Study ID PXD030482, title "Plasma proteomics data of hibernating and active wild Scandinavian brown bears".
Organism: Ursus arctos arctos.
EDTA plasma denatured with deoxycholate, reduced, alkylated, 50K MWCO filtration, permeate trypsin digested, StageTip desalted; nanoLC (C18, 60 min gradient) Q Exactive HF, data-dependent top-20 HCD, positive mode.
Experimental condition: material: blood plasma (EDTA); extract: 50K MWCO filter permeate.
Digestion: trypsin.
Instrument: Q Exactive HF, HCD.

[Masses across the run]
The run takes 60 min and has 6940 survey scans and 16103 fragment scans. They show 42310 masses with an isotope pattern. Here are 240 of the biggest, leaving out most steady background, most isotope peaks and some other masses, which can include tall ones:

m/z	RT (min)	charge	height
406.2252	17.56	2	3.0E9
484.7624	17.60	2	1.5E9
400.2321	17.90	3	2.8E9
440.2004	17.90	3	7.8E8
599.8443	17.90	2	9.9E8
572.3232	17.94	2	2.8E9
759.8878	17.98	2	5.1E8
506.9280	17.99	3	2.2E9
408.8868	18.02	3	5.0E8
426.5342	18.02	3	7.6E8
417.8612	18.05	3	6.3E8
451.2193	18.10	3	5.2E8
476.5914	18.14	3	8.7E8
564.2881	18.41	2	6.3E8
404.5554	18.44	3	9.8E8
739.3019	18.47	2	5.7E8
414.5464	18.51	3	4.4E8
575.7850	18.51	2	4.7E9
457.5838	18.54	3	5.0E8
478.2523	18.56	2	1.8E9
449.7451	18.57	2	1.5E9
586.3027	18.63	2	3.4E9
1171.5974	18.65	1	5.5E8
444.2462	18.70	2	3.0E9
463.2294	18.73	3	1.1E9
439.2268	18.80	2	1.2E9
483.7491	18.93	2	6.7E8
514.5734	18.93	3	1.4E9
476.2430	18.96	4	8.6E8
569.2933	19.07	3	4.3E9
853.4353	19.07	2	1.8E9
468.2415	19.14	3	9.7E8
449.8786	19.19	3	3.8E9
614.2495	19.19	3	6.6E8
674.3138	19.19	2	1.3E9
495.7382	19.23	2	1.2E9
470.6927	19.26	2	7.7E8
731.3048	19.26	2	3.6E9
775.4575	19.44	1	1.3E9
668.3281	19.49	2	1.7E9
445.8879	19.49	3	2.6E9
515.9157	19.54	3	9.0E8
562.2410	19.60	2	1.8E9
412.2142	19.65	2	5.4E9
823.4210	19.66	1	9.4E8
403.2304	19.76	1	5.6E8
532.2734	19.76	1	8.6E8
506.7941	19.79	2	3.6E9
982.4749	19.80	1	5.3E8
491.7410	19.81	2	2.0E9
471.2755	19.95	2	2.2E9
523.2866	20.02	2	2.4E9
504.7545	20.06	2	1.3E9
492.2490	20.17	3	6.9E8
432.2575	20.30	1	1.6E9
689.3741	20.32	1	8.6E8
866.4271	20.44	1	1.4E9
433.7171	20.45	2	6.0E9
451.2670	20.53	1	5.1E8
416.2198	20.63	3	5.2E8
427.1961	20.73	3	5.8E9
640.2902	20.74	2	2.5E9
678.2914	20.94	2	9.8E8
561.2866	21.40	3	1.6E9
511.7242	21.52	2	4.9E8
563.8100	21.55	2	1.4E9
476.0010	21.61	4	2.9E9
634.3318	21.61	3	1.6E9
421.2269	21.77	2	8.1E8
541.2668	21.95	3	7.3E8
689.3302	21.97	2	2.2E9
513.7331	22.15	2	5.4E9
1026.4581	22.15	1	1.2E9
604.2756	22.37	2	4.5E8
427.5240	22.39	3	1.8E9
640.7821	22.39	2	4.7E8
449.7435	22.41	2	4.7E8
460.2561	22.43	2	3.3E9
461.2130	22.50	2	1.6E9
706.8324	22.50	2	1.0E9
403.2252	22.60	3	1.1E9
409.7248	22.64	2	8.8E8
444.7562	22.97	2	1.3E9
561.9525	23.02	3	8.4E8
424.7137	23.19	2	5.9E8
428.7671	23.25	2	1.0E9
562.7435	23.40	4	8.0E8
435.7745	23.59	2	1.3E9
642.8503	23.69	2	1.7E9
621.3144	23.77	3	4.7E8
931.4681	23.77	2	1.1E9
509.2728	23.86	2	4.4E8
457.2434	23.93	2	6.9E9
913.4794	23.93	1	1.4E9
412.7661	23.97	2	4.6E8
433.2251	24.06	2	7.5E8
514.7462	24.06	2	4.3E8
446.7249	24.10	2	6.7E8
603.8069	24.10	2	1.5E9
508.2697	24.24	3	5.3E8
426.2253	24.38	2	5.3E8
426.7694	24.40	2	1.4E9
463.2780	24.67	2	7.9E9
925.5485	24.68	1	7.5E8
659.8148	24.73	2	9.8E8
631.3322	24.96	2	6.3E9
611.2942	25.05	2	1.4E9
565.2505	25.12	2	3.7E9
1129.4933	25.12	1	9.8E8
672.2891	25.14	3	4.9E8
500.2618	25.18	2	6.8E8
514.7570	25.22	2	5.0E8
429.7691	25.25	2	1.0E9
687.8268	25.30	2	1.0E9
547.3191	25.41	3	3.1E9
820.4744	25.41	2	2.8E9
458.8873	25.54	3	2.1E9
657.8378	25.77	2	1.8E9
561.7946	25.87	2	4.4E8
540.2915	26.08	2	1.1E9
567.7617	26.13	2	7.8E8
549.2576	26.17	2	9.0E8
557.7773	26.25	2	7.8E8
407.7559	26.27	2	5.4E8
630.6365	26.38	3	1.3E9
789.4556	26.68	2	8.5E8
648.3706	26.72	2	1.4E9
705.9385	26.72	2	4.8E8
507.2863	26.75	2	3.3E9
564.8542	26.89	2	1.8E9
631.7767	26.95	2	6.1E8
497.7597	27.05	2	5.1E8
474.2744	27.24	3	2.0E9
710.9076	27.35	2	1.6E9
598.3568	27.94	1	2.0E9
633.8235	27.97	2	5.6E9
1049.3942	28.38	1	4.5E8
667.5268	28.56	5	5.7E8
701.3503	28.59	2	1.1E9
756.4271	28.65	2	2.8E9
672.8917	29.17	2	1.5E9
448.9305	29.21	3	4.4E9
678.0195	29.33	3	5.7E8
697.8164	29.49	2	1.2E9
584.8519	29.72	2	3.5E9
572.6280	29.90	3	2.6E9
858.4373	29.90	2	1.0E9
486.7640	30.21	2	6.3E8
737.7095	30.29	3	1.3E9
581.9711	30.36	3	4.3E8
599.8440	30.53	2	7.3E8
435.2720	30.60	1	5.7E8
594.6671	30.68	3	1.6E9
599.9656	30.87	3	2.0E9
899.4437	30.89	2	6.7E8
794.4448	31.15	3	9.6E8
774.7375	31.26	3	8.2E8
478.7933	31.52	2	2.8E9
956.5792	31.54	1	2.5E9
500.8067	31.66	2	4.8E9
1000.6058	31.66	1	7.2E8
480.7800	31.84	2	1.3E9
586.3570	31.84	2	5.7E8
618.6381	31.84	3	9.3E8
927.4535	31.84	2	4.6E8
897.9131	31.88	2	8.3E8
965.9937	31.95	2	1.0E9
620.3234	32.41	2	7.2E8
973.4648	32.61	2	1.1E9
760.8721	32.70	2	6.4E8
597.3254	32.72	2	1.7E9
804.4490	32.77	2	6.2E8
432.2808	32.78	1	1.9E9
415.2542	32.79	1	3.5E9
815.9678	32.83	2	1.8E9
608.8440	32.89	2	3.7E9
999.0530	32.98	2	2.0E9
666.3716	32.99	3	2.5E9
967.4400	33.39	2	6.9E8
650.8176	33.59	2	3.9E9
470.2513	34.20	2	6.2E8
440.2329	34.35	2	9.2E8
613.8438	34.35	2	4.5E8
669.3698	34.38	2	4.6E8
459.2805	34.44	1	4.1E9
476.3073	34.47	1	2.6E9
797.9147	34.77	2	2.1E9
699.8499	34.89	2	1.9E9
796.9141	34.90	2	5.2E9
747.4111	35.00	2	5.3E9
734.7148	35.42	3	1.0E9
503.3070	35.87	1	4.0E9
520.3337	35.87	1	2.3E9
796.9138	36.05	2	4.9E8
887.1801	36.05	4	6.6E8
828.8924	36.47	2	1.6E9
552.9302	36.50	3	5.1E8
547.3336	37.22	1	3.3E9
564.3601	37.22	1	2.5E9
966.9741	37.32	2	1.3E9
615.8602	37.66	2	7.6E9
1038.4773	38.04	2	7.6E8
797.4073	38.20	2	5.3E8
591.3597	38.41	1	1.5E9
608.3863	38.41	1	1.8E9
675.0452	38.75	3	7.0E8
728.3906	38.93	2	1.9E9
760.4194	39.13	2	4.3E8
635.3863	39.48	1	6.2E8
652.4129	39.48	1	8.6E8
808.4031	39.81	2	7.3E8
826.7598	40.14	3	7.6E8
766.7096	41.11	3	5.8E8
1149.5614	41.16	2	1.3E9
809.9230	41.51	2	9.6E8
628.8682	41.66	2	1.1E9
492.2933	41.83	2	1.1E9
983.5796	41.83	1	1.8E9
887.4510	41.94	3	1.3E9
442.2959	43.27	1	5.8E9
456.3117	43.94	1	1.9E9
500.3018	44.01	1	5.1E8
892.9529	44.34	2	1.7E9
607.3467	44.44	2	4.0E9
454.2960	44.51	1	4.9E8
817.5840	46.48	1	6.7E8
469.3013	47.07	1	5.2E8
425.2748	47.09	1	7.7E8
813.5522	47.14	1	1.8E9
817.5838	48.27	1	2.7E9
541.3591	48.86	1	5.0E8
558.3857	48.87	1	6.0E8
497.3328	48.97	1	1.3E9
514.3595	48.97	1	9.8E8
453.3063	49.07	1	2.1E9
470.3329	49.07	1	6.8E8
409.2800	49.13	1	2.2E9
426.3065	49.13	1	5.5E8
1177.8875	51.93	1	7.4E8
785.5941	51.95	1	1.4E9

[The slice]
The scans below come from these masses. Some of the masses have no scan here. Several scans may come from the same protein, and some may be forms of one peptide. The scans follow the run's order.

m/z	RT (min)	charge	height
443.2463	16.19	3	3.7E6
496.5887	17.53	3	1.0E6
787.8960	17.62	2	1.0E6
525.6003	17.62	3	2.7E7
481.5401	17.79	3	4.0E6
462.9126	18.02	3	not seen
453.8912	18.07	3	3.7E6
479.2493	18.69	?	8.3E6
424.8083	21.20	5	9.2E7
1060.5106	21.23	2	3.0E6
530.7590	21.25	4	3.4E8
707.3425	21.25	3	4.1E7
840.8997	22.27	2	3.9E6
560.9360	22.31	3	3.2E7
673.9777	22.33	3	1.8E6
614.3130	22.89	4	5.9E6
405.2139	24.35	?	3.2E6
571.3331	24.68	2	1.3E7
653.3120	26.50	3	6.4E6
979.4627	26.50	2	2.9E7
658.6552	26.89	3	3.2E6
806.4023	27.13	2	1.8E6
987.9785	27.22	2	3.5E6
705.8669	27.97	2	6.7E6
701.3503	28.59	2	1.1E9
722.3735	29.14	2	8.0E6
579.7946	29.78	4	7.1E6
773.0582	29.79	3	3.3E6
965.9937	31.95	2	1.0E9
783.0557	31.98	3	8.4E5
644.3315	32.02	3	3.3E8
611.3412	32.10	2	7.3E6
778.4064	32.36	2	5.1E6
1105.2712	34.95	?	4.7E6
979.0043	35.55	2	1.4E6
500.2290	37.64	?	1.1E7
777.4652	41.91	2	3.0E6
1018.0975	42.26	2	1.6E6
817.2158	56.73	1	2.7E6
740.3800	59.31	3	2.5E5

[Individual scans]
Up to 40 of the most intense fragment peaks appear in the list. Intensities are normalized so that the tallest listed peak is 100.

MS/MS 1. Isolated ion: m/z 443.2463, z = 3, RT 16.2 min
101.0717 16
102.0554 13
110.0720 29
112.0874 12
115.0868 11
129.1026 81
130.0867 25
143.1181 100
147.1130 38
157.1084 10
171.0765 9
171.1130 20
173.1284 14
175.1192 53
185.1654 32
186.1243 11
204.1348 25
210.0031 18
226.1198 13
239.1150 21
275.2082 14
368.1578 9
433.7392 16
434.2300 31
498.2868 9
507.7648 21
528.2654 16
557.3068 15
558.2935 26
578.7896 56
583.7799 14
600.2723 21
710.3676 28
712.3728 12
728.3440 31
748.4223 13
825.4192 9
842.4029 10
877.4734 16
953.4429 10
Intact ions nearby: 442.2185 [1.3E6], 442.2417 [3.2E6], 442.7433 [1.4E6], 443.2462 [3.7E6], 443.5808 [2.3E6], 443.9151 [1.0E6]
Fragment ions: imm E (102.0554); imm H (110.0720); y1-H2O (129.1026); y1-NH3 (130.0867); y1 (147.1130); a2 (185.1654); y2 (275.2082); internal THE (368.1578); y9 2+ (507.7648); y10 2+ (558.2935); y7 (748.4223); b8 (825.4192); y8 (877.4734)
Best hit: LVTHEGSTVEKK (prob. 99%)

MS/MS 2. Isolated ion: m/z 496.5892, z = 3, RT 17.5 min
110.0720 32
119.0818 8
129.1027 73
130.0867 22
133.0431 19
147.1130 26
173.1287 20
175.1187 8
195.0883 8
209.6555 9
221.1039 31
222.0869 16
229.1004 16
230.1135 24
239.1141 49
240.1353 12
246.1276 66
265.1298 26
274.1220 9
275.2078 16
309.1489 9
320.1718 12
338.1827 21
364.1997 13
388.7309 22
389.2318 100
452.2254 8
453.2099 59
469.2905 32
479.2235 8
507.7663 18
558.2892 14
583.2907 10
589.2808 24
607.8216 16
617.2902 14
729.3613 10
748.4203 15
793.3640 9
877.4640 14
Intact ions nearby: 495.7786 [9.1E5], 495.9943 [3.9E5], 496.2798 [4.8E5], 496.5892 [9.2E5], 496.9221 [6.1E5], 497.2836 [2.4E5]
Relative to scan 1, the neutral mass is about 160.03 Da heavier. Shared peaks include scan 1's y1, y2, y7, y8, y9 2+ and y10 2+.
Fragment ions: imm H (110.0720); y1-H2O (129.1027); y1-NH3 (130.0867); a1 (133.0431); y1 (147.1130); a2 (246.1276); b2 (274.1220); y2 (275.2078); internal VTH-H2O (320.1718); internal VTH (338.1827); y9 2+ (507.7663); y10 2+ (558.2892); y11 2+ (607.8216); y7 (748.4203); y8 (877.4640)
Best hit: C[Carbamidomethyl]LVTHEGSTVEKK (prob. 99%)

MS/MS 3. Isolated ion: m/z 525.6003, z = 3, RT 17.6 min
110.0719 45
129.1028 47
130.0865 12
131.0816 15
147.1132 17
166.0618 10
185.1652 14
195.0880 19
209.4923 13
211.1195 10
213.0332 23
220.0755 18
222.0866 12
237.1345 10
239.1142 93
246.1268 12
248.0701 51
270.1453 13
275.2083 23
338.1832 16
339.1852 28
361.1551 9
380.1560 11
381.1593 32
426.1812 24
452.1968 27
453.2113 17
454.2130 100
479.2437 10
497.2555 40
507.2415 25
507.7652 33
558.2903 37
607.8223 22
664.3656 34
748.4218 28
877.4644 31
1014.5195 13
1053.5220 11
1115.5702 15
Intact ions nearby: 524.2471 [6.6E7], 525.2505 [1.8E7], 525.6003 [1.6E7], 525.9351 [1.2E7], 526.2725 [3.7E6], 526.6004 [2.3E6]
Compared with scan 2, this peptide measures about 87.03 Da heavier. Shared peaks include that scan's y1, y2, y7, y8, y9 2+, y10 2+ and y11 2+. Moved by the same mass: scan 2's b2 to 361.1551 (b3 here).
Fragment ions: imm H (110.0719); y1-H2O (129.1028); y1-NH3 (130.0865); y1 (147.1132); a2 (220.0755); b2 (248.0701); y2 (275.2083); internal VTH (338.1832); b3 (361.1551); y9 2+ (507.7652); y10 2+ (558.2903); y11 2+ (607.8223); y12 2+ (664.3656); y7 (748.4218); y8 (877.4644); y9 (1014.5195); y10 (1115.5702)
Best hit: SC[Carbamidomethyl]LVTHEGSTVEKK (prob. 99%)

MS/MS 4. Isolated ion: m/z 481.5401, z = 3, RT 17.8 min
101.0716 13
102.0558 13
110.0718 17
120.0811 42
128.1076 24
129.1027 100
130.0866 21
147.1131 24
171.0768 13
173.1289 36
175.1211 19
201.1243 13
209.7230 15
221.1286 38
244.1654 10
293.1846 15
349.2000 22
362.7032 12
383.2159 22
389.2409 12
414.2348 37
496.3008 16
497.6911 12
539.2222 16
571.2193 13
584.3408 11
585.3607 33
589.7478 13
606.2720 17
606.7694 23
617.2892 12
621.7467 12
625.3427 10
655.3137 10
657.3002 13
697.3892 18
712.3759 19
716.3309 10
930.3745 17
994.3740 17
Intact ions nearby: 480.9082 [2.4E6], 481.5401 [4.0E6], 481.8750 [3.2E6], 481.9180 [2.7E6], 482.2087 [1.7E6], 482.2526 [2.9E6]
Fragment ions: imm H (110.0718); imm F (120.0811); y1-H2O (129.1027); y1-NH3 (130.0866); y1 (147.1131); a2 (173.1289); b2 (201.1243); y8 2+ (497.6911); y9-CH4SO 2+ (539.2222); y9 2+ (571.2193); y10-CH4SO 2+ (589.7478); y10 2+ (621.7467); y6-CH4SO (655.3137); y8-CH4SO (930.3745); y8 (994.3740)
Best hit: VTTFC[Carbamidomethyl]DHM[Oxidation]SNSK (prob. 90%)

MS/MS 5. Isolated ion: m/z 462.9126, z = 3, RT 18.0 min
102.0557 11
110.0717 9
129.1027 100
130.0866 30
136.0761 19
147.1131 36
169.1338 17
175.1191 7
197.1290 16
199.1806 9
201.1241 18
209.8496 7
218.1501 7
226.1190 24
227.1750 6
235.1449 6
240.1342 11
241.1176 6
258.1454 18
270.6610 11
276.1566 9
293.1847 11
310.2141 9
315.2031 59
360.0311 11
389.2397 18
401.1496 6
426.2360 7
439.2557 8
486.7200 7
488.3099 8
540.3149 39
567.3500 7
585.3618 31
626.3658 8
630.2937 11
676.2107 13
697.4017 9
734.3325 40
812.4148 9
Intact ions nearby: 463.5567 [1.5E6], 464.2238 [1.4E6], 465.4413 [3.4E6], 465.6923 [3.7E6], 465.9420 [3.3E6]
Fragment ions: y1-H2O (129.1027); y1-NH3 (130.0866); y1 (147.1131); y2-NH3 (201.1241); y2 (218.1501); y5 2+ (270.6610); y3 (315.2031); y4-NH3 (426.2360); y5 (540.3149); b8 (734.3325)
Best hit: KASGSSTDLPQPAK (prob. 90%)

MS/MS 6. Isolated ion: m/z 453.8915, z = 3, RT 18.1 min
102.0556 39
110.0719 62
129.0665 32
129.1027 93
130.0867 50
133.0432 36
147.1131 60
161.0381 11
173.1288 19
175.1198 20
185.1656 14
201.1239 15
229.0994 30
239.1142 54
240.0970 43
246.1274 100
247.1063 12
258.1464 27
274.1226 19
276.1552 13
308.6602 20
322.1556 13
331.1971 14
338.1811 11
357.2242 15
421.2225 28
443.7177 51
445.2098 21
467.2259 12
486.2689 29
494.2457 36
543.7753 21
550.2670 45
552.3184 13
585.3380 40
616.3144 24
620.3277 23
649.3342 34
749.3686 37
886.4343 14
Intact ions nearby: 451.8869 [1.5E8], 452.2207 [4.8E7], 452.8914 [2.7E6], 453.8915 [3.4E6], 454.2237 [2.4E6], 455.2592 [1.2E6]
Against scan 2, this peptide measures about 128.09 Da lighter. Recurring here: that scan's b2 and y1. Shifted by that mass, divided by the ion's charge: that scan's y7 to 620.3277 (y6 here), y8 to 749.3686 (y7 here), y9 2+ to 443.7177 (y8 2+ here), y10 2+ to 494.2457 (y9 2+ here), y11 2+ to 543.7753 (y10 2+ here).
Fragment ions: imm E (102.0556); imm H (110.0719); y1-H2O (129.1027); y1-NH3 (130.0867); a1 (133.0432); y1 (147.1131); internal VT-CO (173.1288); internal VT (201.1239); internal TH (239.1142); a2 (246.1274); y2-H2O (258.1464); b2 (274.1226); y2 (276.1552); internal VTH (338.1811); y8 2+ (443.7177); internal VTHE (467.2259); y9 2+ (494.2457); y10 2+ (543.7753); y6 (620.3277); y7 (749.3686); y8 (886.4343)
Best hit: C[Carbamidomethyl]LVTHEGSTVEK (prob. 99%)

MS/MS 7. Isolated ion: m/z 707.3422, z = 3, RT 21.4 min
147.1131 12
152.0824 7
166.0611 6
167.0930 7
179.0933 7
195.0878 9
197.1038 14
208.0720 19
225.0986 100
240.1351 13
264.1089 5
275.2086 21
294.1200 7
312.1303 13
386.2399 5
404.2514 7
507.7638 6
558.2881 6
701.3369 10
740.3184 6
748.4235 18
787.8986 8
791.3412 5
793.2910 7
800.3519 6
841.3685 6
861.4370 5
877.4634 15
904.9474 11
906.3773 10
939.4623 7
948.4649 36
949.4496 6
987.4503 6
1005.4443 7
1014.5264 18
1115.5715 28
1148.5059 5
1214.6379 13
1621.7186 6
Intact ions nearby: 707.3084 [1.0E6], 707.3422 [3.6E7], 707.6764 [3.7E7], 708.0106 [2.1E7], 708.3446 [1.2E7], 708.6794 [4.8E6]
Relative to scan 3, this peptide measures about 545.23 Da heavier. Recurring here: that scan's y1, y2, y7, y8, y9, y9 2+, y10 and y10 2+. Moved by the same mass: that scan's b2 to 793.2910 (b7 here), b3 to 906.3773 (b8 here).
Fragment ions: y1 (147.1131); a2 (197.1038); b2 (225.0986); y2 (275.2086); b3-H2O (294.1200); b3 (312.1303); y3-H2O (386.2399); y3 (404.2514); y9 2+ (507.7638); y10 2+ (558.2881); precursor-H2O 3+ (701.3369); y7 (748.4235); y14 2+ (787.8986); b7 (793.2910); b15-H2O 2+ (800.3519); y15 2+ (861.4370); y8 (877.4634); y16 2+ (904.9474); b8 (906.3773); y17-H2O 2+ (939.4623); y17 2+ (948.4649); b18 2+ (987.4503); b9 (1005.4443); y9 (1014.5264); y10 (1115.5715); y11 (1214.6379)
Best hit: SHSSFSC[Carbamidomethyl]LVTHEGSTVEKK (prob. 99%)

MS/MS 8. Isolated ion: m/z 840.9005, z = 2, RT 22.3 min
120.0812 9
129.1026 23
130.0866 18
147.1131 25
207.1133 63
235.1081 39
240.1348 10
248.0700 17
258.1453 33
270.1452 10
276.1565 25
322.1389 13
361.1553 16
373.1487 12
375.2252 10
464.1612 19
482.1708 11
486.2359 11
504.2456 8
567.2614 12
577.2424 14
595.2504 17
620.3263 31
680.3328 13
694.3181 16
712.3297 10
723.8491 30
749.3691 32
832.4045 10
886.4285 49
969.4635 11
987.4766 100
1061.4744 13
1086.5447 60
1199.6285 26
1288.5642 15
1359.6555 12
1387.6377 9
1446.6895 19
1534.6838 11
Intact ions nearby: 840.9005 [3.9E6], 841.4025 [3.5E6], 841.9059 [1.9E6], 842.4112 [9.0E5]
Against scan 6, this peptide measures about 321.13 Da heavier. Shared peaks include that scan's y1, y2, y6, y7 and y8. Moved by the same mass: scan 6's b2 to 595.2504 (b5 here).
Fragment ions: imm F (120.0812); y1-H2O (129.1026); y1-NH3 (130.0866); y1 (147.1131); a2 (207.1133); b2 (235.1081); internal SC[Carbamidomethyl] (248.0700); y2-H2O (258.1453); y2 (276.1565); b3 (322.1389); internal SC[Carbamidomethyl]L (361.1553); y3 (375.2252); b4-H2O (464.1612); b4 (482.1708); a5 (567.2614); b5-H2O (577.2424); b5 (595.2504); y6 (620.3263); y12 2+ (680.3328); b6 (694.3181); y13 2+ (723.8491); y7 (749.3691); y8 (886.4285); y9-H2O (969.4635); y9 (987.4766); b9 (1061.4744); y10 (1086.5447); y11 (1199.6285); b12-H2O (1288.5642); y12 (1359.6555); b13-H2O (1387.6377); y13 (1446.6895); b14 (1534.6838)
Best hit: SFSC[Carbamidomethyl]LVTHEGSTVEK (prob. 99%)

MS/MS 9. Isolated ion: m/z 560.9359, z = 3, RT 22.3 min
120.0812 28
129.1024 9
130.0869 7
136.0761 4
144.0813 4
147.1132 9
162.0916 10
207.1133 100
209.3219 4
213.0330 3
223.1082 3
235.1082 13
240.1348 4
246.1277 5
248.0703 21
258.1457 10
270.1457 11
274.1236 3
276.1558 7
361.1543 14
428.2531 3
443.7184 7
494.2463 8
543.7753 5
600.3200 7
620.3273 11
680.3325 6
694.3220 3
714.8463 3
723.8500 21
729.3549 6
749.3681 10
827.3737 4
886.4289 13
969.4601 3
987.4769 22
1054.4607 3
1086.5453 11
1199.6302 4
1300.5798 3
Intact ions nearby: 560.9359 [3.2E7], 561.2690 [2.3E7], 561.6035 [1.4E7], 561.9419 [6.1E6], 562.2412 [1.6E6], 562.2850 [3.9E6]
The same neutral mass as scan 8, in a different charge state and at about the same time. Shared peaks include that scan's y6, y7, y8, y9, y10, y11, y12 2+ and y13 2+.
Fragment ions: imm F (120.0812); y1-H2O (129.1024); y1-NH3 (130.0869); y1 (147.1132); a2 (207.1133); b2 (235.1082); internal C[Carbamidomethyl]L-CO (246.1277); internal SC[Carbamidomethyl] (248.0703); y2-H2O (258.1457); internal C[Carbamidomethyl]L (274.1236); y2 (276.1558); internal SC[Carbamidomethyl]L (361.1543); y8 2+ (443.7184); y9 2+ (494.2463); y10 2+ (543.7753); y11 2+ (600.3200); y6 (620.3273); y12 2+ (680.3325); b6 (694.3220); y13-H2O 2+ (714.8463); y13 2+ (723.8500); y7 (749.3681); y8 (886.4289); y9-H2O (969.4601); y9 (987.4769); y10 (1086.5453); y11 (1199.6302)
Best hit: SFSC[Carbamidomethyl]LVTHEGSTVEK (prob. 99%)

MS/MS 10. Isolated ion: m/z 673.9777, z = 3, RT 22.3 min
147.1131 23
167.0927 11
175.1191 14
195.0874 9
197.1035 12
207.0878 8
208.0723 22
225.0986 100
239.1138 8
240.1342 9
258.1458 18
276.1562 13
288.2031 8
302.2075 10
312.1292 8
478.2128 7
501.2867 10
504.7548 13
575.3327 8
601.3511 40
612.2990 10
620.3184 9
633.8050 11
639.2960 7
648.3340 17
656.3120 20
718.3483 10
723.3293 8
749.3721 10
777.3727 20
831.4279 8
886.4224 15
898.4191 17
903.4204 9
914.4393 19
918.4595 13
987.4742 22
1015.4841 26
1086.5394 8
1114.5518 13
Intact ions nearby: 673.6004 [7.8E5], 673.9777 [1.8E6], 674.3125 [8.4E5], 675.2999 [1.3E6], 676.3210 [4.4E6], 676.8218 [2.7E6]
Fragment ions: y1 (147.1131); a2 (197.1035); b2-H2O (207.0878); b2 (225.0986); internal TH (239.1138); y2-H2O (258.1458); y2 (276.1562); b3 (312.1292); y6 (620.3184); y7 (749.3721); y8 (886.4224); y16 2+ (898.4191); y9 (987.4742); y10 (1086.5394)
Best hit: SHSS[Formyl]FSC[Carbamidomethyl]LVTHEGSTVEK (prob. 40%); SHSSFS[Formyl]C[Carbamidomethyl]LVTHEGSTVEK (prob. 40%)
Localization is not certain.

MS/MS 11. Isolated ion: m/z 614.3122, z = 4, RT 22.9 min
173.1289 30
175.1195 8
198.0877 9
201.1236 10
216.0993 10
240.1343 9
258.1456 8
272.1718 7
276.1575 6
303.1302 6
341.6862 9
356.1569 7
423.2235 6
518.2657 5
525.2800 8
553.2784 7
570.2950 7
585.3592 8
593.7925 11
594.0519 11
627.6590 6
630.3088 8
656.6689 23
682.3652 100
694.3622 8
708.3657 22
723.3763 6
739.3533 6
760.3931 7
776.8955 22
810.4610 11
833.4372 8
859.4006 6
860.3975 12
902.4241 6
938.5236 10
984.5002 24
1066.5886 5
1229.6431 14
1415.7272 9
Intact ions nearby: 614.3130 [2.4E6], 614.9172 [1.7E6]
Fragment ions: internal SI-CO (173.1289); y1 (175.1195); internal SQ-H2O (198.0877); internal SI (201.1236); internal SQ (216.0993); y2 (272.1718); internal SQS (303.1302); y6 2+ (341.6862); b4-H2O (356.1569); y12 3+ (518.2657); y9-NH3 2+ (525.2800); y15 3+ (627.6590); y16 3+ (656.6689); y6 (682.3652); y17 3+ (694.3622); y11 2+ (708.3657); y18 3+ (723.3763); y12 2+ (776.8955); y7 (810.4610); y13 2+ (833.4372); y8 (938.5236); y16 2+ (984.5002); y9 (1066.5886); y10 (1229.6431); y11 (1415.7272)
Best hit: ASQSISTNLHWYQQKPNQAPR (prob. 99%)

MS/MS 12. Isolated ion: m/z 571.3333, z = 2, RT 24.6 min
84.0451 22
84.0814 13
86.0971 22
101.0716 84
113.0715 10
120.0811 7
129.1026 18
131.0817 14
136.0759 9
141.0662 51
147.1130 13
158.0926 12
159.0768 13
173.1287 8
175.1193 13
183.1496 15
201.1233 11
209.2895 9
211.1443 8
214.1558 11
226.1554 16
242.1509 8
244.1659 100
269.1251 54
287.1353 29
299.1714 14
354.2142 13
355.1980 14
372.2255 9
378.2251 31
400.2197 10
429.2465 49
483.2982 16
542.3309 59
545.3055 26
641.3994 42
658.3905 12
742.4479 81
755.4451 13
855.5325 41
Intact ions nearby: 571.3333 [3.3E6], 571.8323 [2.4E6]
Fragment ions: imm Q-NH3 (84.0451); imm K-NH3 (84.0814); imm L/I (86.0971); imm Q (101.0716); y1-H2O (129.1026); a2 (131.0817); b2-H2O (141.0662); y1 (147.1130); b2 (159.0768); internal TV-CO (173.1287); internal TV (201.1233); internal QL-CO (214.1558); y2-H2O (226.1554); internal QL (242.1509); y2 (244.1659); b3-H2O (269.1251); b3 (287.1353); internal LGQ (299.1714); y3-H2O (354.2142); y3-NH3 (355.1980); y3 (372.2255); b4 (400.2197); y4 (429.2465); y9-H2O 2+ (483.2982); y5 (542.3309); y6 (641.3994); y7 (742.4479); y8 (855.5325)
Best hit: GTQLTVLGQPK (prob. 99%)

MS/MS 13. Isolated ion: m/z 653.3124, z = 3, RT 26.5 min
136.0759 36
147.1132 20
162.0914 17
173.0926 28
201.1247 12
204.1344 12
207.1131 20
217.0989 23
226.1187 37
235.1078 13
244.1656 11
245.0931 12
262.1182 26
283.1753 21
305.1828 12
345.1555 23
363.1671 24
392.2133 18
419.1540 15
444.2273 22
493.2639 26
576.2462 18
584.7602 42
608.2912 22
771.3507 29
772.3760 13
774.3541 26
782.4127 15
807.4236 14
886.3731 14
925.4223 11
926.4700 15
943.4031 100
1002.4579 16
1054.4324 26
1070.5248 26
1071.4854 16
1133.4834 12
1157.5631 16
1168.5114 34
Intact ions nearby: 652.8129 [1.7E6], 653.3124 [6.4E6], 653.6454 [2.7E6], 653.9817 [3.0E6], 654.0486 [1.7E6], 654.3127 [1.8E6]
Fragment ions: imm Y (136.0759); y1 (147.1132); internal TV (201.1247); y2 (204.1344); internal PQ (226.1187); b2-NH3 (245.0931); b2 (262.1182); y3 (305.1828); b3-H2O (345.1555); b3 (363.1671); y4 (392.2133); b4-H2O (444.2273); y5 (493.2639); y11-NH3 2+ (576.2462); y11 2+ (584.7602); y6 (608.2912); y7 (771.3507); y8 (886.3731); y9 (943.4031); y10-NH3 (1054.4324); y11 (1168.5114)
Best hit: FNTVITNPQGDYDTSTGK (prob. 99%)

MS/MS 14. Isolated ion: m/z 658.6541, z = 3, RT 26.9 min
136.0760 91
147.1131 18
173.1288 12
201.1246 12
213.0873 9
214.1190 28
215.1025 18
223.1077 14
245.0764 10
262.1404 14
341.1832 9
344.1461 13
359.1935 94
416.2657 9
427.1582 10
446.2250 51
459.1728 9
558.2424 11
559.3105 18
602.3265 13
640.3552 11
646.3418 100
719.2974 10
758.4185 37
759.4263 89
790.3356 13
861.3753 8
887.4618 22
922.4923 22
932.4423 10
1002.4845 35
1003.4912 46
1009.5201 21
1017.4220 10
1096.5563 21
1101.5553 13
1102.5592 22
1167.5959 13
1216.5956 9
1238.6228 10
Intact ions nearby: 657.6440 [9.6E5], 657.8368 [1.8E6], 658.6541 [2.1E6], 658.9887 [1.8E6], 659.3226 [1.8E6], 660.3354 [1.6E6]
Fragment ions: imm Y (136.0760); y1 (147.1131); internal LS-CO (173.1288); internal LS (201.1246); internal PD (213.0873); y4-NH3 2+ (215.1025); y2 (262.1404); y3-H2O (341.1832); y3 (359.1935); b4-H2O (427.1582); y4 (446.2250); y5 (559.3105); y6 (646.3418); b6-NH3 (719.2974); y7 (759.4263); b7-NH3 (790.3356); b8-NH3 (861.3753); y8 (922.4923); y9 (1009.5201); y10 (1096.5563); y11 (1167.5959); y12 (1238.6228)
Best hit: QSNN[Deamidated]KYAASSYLSLSPDK (prob. 45%); QSN[Deamidated]NKYAASSYLSLSPDK (prob. 45%)
Localization is not certain.

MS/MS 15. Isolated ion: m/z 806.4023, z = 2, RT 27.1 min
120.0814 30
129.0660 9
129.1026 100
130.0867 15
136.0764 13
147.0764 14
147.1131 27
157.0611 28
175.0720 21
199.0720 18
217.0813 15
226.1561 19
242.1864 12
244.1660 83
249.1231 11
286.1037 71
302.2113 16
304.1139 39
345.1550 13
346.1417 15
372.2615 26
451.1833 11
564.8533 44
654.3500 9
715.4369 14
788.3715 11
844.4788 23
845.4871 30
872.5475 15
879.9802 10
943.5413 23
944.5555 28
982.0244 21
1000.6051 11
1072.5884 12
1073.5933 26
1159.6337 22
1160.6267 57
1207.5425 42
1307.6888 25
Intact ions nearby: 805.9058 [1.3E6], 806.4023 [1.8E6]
Fragment ions: none
Best hit: unknown

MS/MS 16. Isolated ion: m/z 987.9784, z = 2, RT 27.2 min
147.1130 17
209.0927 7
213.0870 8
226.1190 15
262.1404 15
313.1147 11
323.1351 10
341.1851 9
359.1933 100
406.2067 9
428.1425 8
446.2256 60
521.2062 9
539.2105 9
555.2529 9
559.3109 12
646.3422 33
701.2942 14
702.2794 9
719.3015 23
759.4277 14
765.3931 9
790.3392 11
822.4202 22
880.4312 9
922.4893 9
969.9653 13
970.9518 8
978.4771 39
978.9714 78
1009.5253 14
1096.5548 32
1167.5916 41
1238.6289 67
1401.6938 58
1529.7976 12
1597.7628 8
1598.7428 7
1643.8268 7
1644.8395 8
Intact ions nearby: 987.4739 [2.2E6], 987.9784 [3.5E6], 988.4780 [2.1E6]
Fragment ions: y1 (147.1130); internal PD (213.0870); y2 (262.1404); b3-H2O (313.1147); y3-H2O (341.1851); y3 (359.1933); internal NKY (406.2067); b4-NH3 (428.1425); y4 (446.2256); b5-H2O (555.2529); y5 (559.3109); y6 (646.3422); b6-NH3 (719.3015); y7 (759.4277); y14 2+ (765.3931); b7-NH3 (790.3392); y15 2+ (822.4202); y8 (922.4893); precursor-H2O 2+ (978.4771); precursor-NH3 2+ (978.9714); y9 (1009.5253); y10 (1096.5548); y11 (1167.5916); y12 (1238.6289); y13 (1401.6938); y14 (1529.7976); b15-H2O (1597.7628); b15-NH3 (1598.7428); y15 (1643.8268); y15 isotope (1644.8395)
Best hit: QSN[Deamidated]NKYAASSYLSLSPDK via the M+1 peak (prob. 90%)

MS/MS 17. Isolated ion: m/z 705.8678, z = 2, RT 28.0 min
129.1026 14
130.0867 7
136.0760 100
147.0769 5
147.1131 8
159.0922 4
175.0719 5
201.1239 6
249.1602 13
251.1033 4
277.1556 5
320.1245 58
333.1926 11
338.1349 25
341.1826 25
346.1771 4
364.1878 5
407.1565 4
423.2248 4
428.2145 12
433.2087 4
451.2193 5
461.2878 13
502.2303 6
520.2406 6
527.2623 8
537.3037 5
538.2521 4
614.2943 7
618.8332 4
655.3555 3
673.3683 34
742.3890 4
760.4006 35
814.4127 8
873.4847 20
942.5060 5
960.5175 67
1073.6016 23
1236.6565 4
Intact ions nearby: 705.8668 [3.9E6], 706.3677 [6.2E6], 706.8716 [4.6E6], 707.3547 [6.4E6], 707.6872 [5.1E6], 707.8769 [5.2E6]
Fragment ions: y1-H2O (129.1026); y1-NH3 (130.0867); imm Y (136.0760); a2 (147.0769); y1 (147.1131); imm W (159.0922); b2 (175.0719); internal LS (201.1239); internal YL-CO (249.1602); internal SY (251.1033); internal YL (277.1556); b3-H2O (320.1245); y2 (333.1926); b3 (338.1349); internal PDK (341.1826); internal SYL-H2O (346.1771); internal SYL (364.1878); a4 (423.2248); internal SPDK (428.2145); b4-H2O (433.2087); b4 (451.2193); y3 (461.2878); b5-H2O (520.2406); internal PDKW (527.2623); y9 2+ (537.3037); b5 (538.2521); y10 2+ (618.8332); y5-H2O (655.3555); y5 (673.3683); y6-H2O (742.3890); y6 (760.4006); y7 (873.4847); y8-H2O (942.5060); y8 (960.5175); y9 (1073.6016); y10 (1236.6565)
Best hit: SSYLSLSPDKWK (prob. 99%)

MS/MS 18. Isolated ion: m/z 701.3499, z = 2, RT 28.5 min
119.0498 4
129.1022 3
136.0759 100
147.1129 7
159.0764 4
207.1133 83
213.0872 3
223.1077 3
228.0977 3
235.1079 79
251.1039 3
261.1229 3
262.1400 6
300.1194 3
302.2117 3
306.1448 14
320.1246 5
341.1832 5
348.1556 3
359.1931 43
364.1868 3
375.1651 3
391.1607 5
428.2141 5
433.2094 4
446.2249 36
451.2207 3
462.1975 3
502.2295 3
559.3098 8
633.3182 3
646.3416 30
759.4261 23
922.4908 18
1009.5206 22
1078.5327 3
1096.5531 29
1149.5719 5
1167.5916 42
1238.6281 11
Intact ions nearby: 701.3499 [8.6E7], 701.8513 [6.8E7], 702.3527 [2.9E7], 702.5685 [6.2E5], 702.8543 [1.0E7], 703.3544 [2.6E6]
Fragment ions: y1-H2O (129.1022); imm Y (136.0759); y1 (147.1129); internal AS (159.0764); a2 (207.1133); internal PD (213.0872); internal SY-CO (223.1077); b2 (235.1079); internal SY (251.1039); y2 (262.1400); internal SPD (300.1194); b3 (306.1448); y3-H2O (341.1832); y3 (359.1931); internal SYL (364.1868); b4-H2O (375.1651); y4-H2O (428.2141); y4 (446.2249); internal SSYL (451.2207); b5-H2O (462.1975); y5 (559.3098); y6 (646.3416); y7 (759.4261); y8 (922.4908); y9 (1009.5206); y10-H2O (1078.5327); y10 (1096.5531); y11-H2O (1149.5719); y11 (1167.5916); y12 (1238.6281)
Best hit: YAASSYLSLSPDK (prob. 99%)

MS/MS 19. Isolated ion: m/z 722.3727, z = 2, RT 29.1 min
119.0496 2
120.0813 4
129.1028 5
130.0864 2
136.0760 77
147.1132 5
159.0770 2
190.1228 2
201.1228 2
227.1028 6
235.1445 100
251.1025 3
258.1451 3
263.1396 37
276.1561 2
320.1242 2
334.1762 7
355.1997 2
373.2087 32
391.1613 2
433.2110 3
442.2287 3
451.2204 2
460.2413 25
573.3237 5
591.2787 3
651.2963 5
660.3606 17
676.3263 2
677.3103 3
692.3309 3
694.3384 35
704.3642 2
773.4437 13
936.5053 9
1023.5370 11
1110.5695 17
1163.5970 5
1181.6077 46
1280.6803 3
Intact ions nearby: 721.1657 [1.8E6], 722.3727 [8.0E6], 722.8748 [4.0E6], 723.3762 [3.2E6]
Fragment ions: none
Best hit: not identified

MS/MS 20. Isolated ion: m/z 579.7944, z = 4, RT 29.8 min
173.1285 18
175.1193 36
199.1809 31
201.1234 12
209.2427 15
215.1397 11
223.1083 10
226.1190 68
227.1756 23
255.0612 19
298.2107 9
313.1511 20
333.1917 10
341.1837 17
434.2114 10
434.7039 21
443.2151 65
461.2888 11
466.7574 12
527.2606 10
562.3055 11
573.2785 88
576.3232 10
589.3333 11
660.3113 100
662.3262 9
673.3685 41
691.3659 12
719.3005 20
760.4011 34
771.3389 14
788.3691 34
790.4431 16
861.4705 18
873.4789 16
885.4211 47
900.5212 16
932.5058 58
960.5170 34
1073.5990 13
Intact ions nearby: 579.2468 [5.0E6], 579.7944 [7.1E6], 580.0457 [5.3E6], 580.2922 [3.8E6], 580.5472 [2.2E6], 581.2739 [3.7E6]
Fragment ions: y2 (333.1917); y3 (461.2888); y4 (576.3232); y5 (673.3685); b6-NH3 (719.3005); y6 (760.4011); y7 (873.4789); y8 (960.5170); y9 (1073.5990)
Best hit: QSNN[Deamidated]KYVASSYLSLSPDKWK (prob. 45%); QSN[Deamidated]NKYVASSYLSLSPDKWK (prob. 40%); Q[Deamidated]SNNKYVASSYLSLSPDKWK (prob. 5%)

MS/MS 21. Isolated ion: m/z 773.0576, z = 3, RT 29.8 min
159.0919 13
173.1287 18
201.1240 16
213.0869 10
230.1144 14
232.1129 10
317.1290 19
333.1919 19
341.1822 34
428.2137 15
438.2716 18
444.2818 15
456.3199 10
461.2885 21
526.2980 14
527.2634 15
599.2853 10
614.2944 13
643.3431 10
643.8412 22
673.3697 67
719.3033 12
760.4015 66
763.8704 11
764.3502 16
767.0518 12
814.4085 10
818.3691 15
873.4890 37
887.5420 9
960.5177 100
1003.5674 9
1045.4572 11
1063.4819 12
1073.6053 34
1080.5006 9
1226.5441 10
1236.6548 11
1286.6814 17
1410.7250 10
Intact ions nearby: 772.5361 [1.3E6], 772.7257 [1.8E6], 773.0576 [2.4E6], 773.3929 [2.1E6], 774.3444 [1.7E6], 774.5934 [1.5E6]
Fragment ions: imm W (159.0919); internal LS-CO (173.1287); internal LS (201.1240); internal PD (213.0869); y2 (333.1919); internal PDK (341.1822); internal SPDK (428.2137); y3 (461.2885); internal PDKW (527.2634); y5 (673.3697); b6-NH3 (719.3033); y6 (760.4015); precursor-NH3 3+ (767.0518); b7-NH3 (818.3691); y7 (873.4890); y8 (960.5177); b10-NH3 (1063.4819); y9 (1073.6053); b10 (1080.5006); b11-NH3 (1226.5441); y10 (1236.6548); y12 (1410.7250)
Best hit: QSNN[Deamidated]KYVASSYLSLSPDKWK via the M+1 peak (prob. 45%); QSN[Deamidated]NKYVASSYLSLSPDKWK via the M+1 peak (prob. 40%)

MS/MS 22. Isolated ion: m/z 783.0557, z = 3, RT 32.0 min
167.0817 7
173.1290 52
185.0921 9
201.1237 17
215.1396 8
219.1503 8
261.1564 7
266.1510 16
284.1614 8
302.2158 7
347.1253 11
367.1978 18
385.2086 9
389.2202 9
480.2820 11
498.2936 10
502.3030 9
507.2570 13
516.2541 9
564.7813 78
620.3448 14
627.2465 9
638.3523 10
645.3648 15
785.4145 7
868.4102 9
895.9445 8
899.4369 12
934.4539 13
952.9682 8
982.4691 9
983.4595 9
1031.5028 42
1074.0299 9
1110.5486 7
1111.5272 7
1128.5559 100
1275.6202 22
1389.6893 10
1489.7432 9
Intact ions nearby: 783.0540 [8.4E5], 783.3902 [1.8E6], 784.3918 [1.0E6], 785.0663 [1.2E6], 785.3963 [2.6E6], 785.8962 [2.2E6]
Fragment ions: internal PS-H2O (167.0817); internal PS (185.0921); y2 (261.1564); y4 (389.2202); y5 (502.3030); y10-H2O 2+ (507.2570); y10 2+ (516.2541); y11 2+ (564.7813); y9 (934.4539); y10 (1031.5028); y11-H2O (1110.5486); y11-NH3 (1111.5272); y11 (1128.5559); y12 (1275.6202)
Best hit: WVSVGM[Oxidation]WPLFPPSSEELGANK (prob. 45%); W[Oxidation]VSVGMWPLFPPSSEELGANK (prob. 20%); WVSVGMW[Oxidation]PLFPPSSEELGANK (prob. 15%); WVSVGMWP[Oxidation]LFPPSSEELGANK (prob. 10%)
Localization is not certain.

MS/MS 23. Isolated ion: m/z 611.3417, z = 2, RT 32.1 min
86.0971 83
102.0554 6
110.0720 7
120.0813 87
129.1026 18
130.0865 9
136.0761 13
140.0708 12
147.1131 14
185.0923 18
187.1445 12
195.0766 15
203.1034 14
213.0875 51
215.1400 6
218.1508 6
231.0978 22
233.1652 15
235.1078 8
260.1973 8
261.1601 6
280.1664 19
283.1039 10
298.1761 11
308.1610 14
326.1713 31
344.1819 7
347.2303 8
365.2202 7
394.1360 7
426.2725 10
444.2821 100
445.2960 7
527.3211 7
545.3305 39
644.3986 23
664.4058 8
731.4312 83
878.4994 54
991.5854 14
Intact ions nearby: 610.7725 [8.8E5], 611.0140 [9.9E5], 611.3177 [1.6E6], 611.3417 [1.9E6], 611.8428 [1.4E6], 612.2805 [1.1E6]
Fragment ions: imm L/I (86.0971); a1 (102.0554); imm F (120.0813); y1-H2O (129.1026); y1-NH3 (130.0865); y1 (147.1131); internal PS (185.0923); internal TL-CO (187.1445); a2 (203.1034); b2-H2O (213.0875); internal TL (215.1400); b2 (231.0978); internal LF-CO (233.1652); internal FS (235.1078); y2 (260.1973); internal LF (261.1601); internal VTP-H2O (280.1664); internal VTP (298.1761); b3-H2O (326.1713); b3 (344.1819); y3 (347.2303); y4-H2O (426.2725); y4 (444.2821); y5-H2O (527.3211); y5 (545.3305); y6 (644.3986); y7 (731.4312); y8 (878.4994); y9 (991.5854)
Best hit: ETLFSVTPSLK (prob. 99%)

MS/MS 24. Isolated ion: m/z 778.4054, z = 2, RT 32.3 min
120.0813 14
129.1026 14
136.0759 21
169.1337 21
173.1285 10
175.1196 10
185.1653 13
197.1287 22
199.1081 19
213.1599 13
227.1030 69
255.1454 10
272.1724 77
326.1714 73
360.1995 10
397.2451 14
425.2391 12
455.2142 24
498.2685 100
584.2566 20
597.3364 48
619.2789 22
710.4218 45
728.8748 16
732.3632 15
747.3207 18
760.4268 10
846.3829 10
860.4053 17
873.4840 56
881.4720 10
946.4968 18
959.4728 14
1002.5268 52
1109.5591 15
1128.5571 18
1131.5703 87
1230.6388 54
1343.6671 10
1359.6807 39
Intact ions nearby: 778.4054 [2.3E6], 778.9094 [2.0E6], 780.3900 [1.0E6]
Fragment ions: imm Y (136.0759); a2 (169.1337); y1 (175.1196); internal LV-CO (185.1653); b2 (197.1287); internal PE-CO (199.1081); internal LV (213.1599); internal PE (227.1030); y2-NH3 (255.1454); y2 (272.1724); b3 (326.1714); a4 (397.2451); b4 (425.2391); internal PEVE (455.2142); y4 (498.2685); internal PEVEE (584.2566); y5 (597.3364); y6 (710.4218); y12 2+ (728.8748); internal PEVEEY (747.3207); b7 (846.3829); y7 (873.4840); b8 (959.4728); y8 (1002.5268); y9 (1131.5703); y10 (1230.6388); y11 (1359.6807)
Best hit: VPEVEEYLVPEPR (prob. 99%)

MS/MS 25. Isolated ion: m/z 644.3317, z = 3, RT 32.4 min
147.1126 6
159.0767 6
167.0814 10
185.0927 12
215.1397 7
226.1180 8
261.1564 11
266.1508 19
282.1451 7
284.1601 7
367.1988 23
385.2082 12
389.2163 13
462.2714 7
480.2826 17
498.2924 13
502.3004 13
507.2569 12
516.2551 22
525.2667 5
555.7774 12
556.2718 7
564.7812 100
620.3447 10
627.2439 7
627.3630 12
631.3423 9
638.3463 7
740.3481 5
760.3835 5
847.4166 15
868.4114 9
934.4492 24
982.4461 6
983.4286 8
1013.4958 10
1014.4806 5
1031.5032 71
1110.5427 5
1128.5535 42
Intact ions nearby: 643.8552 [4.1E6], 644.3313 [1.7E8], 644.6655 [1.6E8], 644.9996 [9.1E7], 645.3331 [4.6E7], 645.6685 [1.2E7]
Fragment ions: y1 (147.1126); b2 (159.0767); internal PS-H2O (167.0814); internal PS (185.0927); internal TL (215.1397); y2 (261.1564); internal PSV-H2O (266.1508); internal PPS (282.1451); internal PSV (284.1601); internal PSVT (385.2082); y4 (389.2163); internal PSVTL (498.2924); y5 (502.3004); y10 2+ (516.2551); b6-H2O (525.2667); y11-H2O 2+ (555.7774); y11-NH3 2+ (556.2718); y11 2+ (564.7812); y6 (631.3423); b7-H2O (638.3463); y7 (760.3835); y8 (847.4166); y9 (934.4492); y10-H2O (1013.4958); y10-NH3 (1014.4806); y10 (1031.5032); y11-H2O (1110.5427); y11 (1128.5535)
Best hit: SAPSVTLFPPSSEELGANK (prob. 99%)

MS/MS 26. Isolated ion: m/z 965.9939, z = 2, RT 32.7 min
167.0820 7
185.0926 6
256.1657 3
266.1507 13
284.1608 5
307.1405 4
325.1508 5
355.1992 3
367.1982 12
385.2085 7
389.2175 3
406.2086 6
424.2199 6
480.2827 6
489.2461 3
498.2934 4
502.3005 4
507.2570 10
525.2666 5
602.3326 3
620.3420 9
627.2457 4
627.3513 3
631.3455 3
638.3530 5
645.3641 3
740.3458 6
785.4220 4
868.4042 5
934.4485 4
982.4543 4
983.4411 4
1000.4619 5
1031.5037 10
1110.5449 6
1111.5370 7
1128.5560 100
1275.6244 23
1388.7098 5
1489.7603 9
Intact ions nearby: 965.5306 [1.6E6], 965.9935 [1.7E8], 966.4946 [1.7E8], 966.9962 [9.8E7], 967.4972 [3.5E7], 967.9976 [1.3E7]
Same neutral mass as scan 25, in a different charge state and at about the same time. The peaks in common include that scan's y4, y5, y6, y9, y10 and y11.
Fragment ions: internal PS-H2O (167.0820); internal PS (185.0926); internal PSV-H2O (266.1507); internal PSV (284.1608); b4-H2O (325.1508); internal APSV (355.1992); internal PSVT (385.2085); y4 (389.2175); b5-H2O (424.2199); internal PSVTL (498.2934); y5 (502.3005); b6-H2O (525.2666); y6 (631.3455); b7-H2O (638.3530); internal PSVTLF (645.3641); b8-H2O (785.4220); y9 (934.4485); y10 (1031.5037); y11-H2O (1110.5449); y11-NH3 (1111.5370); y11 (1128.5560); y12 (1275.6244); y13 (1388.7098); y14 (1489.7603)
Best hit: SAPSVTLFPPSSEELGANK (prob. 98%)

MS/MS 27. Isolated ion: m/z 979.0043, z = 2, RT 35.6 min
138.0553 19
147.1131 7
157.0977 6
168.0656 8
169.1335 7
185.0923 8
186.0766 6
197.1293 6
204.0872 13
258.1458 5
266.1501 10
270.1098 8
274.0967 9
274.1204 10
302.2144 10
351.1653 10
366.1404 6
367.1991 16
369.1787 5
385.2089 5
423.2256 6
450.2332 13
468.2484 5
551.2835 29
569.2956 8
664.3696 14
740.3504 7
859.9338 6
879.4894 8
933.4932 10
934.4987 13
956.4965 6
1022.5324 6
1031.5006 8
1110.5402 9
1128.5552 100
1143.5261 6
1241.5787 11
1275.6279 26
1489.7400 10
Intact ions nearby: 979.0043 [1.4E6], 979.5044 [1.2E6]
Fragment ions: y1 (147.1131); a2 (157.0977); b2 (185.0923); b4-H2O (351.1653); b4 (369.1787); internal PSVT (385.2089); b5-H2O (450.2332); b5 (468.2484); b6-H2O (551.2835); b6 (569.2956); b7-H2O (664.3696); y10 (1031.5006); y11-H2O (1110.5402); y11 (1128.5552); y12 (1275.6279); y14 (1489.7400)
Best hit: [Delta:H(2)C(2)]-SAPSVTLFPPSSEELGANK (prob. 35%)

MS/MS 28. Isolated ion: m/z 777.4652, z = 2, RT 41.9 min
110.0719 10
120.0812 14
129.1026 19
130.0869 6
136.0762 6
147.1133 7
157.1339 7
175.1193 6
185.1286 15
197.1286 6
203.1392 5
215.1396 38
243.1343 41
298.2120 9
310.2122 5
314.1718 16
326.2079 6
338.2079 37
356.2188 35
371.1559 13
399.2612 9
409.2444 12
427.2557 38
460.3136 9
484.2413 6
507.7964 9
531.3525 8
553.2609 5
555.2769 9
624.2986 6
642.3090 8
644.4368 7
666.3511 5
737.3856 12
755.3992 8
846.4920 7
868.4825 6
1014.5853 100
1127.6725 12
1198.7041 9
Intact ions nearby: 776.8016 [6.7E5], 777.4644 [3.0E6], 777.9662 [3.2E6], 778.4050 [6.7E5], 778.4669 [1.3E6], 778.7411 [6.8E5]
Fragment ions: y1-H2O (129.1026); y1-NH3 (130.0869); y1 (147.1133); internal LA-CO (157.1339); internal LA (185.1286); a2 (215.1396); b2 (243.1343); internal ILA (298.2120); b3-H2O (338.2079); b3 (356.2188); internal PASD (371.1559); a4 (399.2612); b4-H2O (409.2444); b4 (427.2557); y4 (460.3136); internal PASDL (484.2413); y10 2+ (507.7964); y5 (531.3525); internal PASDLA (555.2769); y6 (644.4368); y8 (846.4920); y10 (1014.5853); y11 (1127.6725); y12 (1198.7041)
Best hit: EILALPASDLASLLK (prob. 99%)

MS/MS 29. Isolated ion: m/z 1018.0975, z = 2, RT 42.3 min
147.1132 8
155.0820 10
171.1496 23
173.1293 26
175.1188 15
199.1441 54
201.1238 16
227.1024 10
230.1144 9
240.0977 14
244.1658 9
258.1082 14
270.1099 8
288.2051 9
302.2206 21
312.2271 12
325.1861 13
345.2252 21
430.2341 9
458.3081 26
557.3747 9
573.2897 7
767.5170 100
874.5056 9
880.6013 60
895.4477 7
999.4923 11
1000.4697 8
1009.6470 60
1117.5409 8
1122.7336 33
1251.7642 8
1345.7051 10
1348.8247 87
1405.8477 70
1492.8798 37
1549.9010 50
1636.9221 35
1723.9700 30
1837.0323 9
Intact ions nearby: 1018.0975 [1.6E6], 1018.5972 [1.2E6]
Fragment ions: internal GP (155.0820); a2 (171.1496); internal LS-CO (173.1293); y1 (175.1188); b2 (199.1441); internal LS (201.1238); internal PE (227.1024); y2 (288.2051); b3 (312.2271); y3 (345.2252); y4 (458.3081); y5 (557.3747); y7 (767.5170); y8 (880.6013); b10-H2O (895.4477); y9 (1009.6470); y10 (1122.7336); y11 (1251.7642); y12 (1348.8247); y13 (1405.8477); y14 (1492.8798); y15 (1549.9010); y16 (1636.9221); y17 (1723.9700); y18 (1837.0323)
Best hit: VVLSSGSGPELELPLVLGLR (prob. 99%)

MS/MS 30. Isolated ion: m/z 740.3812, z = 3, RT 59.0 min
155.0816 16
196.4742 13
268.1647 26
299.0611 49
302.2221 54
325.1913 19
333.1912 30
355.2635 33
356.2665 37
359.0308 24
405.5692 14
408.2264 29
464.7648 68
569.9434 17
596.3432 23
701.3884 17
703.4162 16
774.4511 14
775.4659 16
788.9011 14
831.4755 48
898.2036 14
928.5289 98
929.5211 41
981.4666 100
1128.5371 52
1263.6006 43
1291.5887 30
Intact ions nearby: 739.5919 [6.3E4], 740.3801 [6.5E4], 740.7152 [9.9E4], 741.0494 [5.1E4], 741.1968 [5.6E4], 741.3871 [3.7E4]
Fragment ions: b2-H2O (155.0816); b3-H2O (268.1647); y2 (333.1912); y9 2+ (464.7648); y6 (703.4162); y7 (774.4511); y8 (831.4755); y9 (928.5289); b9 (981.4666); b10 (1128.5371); a11 (1263.6006); b11 (1291.5887)
Best hit: ATLVC[Carbamidomethyl]LVSDFYPGAVTVAWK with a sodium ion in place of a proton (+21.982 Da); the site is not settled (prob. 40%)

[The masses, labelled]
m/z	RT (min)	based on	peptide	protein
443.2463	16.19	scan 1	LVTHEGSTVEKK	Ig-like domain-containing protein (A0A452QAK1)
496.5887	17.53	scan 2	C[Carbamidomethyl]LVTHEGSTVEKK	Ig-like domain-containing protein (A0A452QAK1)
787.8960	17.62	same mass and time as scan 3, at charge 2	SC[Carbamidomethyl]LVTHEGSTVEKK	Ig-like domain-containing protein (A0A452QAK1)
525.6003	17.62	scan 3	SC[Carbamidomethyl]LVTHEGSTVEKK	Ig-like domain-containing protein (A0A452QAK1)
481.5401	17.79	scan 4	VTTFC[Carbamidomethyl]DHM[Oxidation]SNSK	Uncharacterized protein LOC103666572 (A0A384CEH5)
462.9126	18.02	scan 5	KASGSSTDLPQPAK	ITIH4
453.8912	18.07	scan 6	C[Carbamidomethyl]LVTHEGSTVEK	Ig-like domain-containing protein (A0A452QAK1)
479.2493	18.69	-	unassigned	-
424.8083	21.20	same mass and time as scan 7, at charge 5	SHSSFSC[Carbamidomethyl]LVTHEGSTVEKK	Ig-like domain-containing protein (A0A452QAK1)
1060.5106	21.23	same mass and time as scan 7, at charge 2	SHSSFSC[Carbamidomethyl]LVTHEGSTVEKK	Ig-like domain-containing protein (A0A452QAK1)
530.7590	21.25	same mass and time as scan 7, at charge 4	SHSSFSC[Carbamidomethyl]LVTHEGSTVEKK	Ig-like domain-containing protein (A0A452QAK1)
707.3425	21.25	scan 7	SHSSFSC[Carbamidomethyl]LVTHEGSTVEKK	Ig-like domain-containing protein (A0A452QAK1)
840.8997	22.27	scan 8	SFSC[Carbamidomethyl]LVTHEGSTVEK	Ig-like domain-containing protein (A0A452QAK1)
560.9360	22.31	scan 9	SFSC[Carbamidomethyl]LVTHEGSTVEK	Ig-like domain-containing protein (A0A452QAK1)
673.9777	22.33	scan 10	SHSS[Formyl]FSC[Carbamidomethyl]LVTHEGSTVEK (only a guess)	Ig-like domain-containing protein (A0A452QAK1), if the peptide is right
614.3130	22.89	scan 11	ASQSISTNLHWYQQKPNQAPR	Ig-like domain-containing protein (A0A452SNU2)
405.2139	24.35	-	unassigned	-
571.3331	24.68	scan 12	GTQLTVLGQPK	Ig-like domain-containing protein (A0A452QAK1)
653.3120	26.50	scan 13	FNTVITNPQGDYDTSTGK	Uncharacterized protein LOC103666572 (A0A384CEH5)
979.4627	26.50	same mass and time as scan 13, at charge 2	FNTVITNPQGDYDTSTGK	Uncharacterized protein LOC103666572 (A0A384CEH5)
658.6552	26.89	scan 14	QSNN[Deamidated]KYAASSYLSLSPDK (site uncertain)	Ig-like domain-containing protein (A0A452QAK1)
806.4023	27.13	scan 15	unassigned	-
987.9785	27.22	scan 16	QSN[Deamidated]NKYAASSYLSLSPDK via the M+1 peak	Ig-like domain-containing protein (A0A452QAK1)
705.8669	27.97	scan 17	SSYLSLSPDKWK	Ig-like domain-containing protein (A0A452QAK1)
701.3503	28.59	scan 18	YAASSYLSLSPDK	Ig-like domain-containing protein (A0A452QAK1)
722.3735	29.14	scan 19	unassigned	-
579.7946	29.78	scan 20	QSNN[Deamidated]KYVASSYLSLSPDKWK (uncertain)	a variant or close relative of Ig-like domain-containing protein (A0A452QAK1)
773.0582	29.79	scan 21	QSNN[Deamidated]KYVASSYLSLSPDKWK via the M+1 peak (uncertain)	a variant or close relative of Ig-like domain-containing protein (A0A452QAK1)
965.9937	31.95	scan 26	SAPSVTLFPPSSEELGANK	a variant or close relative of Ig-like domain-containing protein (A0A452QAK1)
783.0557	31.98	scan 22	WVSVGM[Oxidation]WPLFPPSSEELGANK (site uncertain)	a variant or close relative of Ig-like domain-containing protein (A0A452QAK1)
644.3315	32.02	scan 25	SAPSVTLFPPSSEELGANK	a variant or close relative of Ig-like domain-containing protein (A0A452QAK1)
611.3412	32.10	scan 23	ETLFSVTPSLK	ITIH4
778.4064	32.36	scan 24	VPEVEEYLVPEPR	CFH
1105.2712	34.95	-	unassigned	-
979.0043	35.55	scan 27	[Delta:H(2)C(2)]-SAPSVTLFPPSSEELGANK (only a guess)	a variant or close relative of Ig-like domain-containing protein (A0A452QAK1), if the peptide is right
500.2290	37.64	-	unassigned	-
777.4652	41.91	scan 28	EILALPASDLASLLK	SHBG
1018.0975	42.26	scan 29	VVLSSGSGPELELPLVLGLR	SHBG
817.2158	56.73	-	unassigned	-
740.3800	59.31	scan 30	ATLVC[Carbamidomethyl]LVSDFYPGAVTVAWK plus a sodium ion in place of a proton (+21.982 Da), site not determined (only a guess)	Ig-like domain-containing protein (A0A452QAK1), if the peptide is right

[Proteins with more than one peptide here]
- Scans 1, 2, 3, 6, 7, 8, 9, 12, 14, 16, 17, 18, 20, 21, 22, 25 and 26: 13 peptides of Ig-like domain-containing protein (A0A452QAK1, Ursus americanus) or of its close relatives. Scans 10, 27 and 30 may belong here too.
- Scans 4 and 13: 2 peptides of Uncharacterized protein LOC103666572 (LOC103666572, A0A384CEH5, Ursus maritimus). These scans cover residues 435-452 and 484-495 of its 792 residues.
- Scans 5 and 23: 2 peptides of Inter-alpha-trypsin inhibitor heavy chain H4 isoform X5 (ITIH4, A0A384D4B0, Ursus maritimus). These scans cover residues 715-728 and 830-840 of its 944 residues.
- Scans 28 and 29: 2 peptides of Sex hormone-binding globulin (SHBG, A0A452QA18, Ursus americanus). These scans cover residues 289-308 and 327-341 of its 404 residues.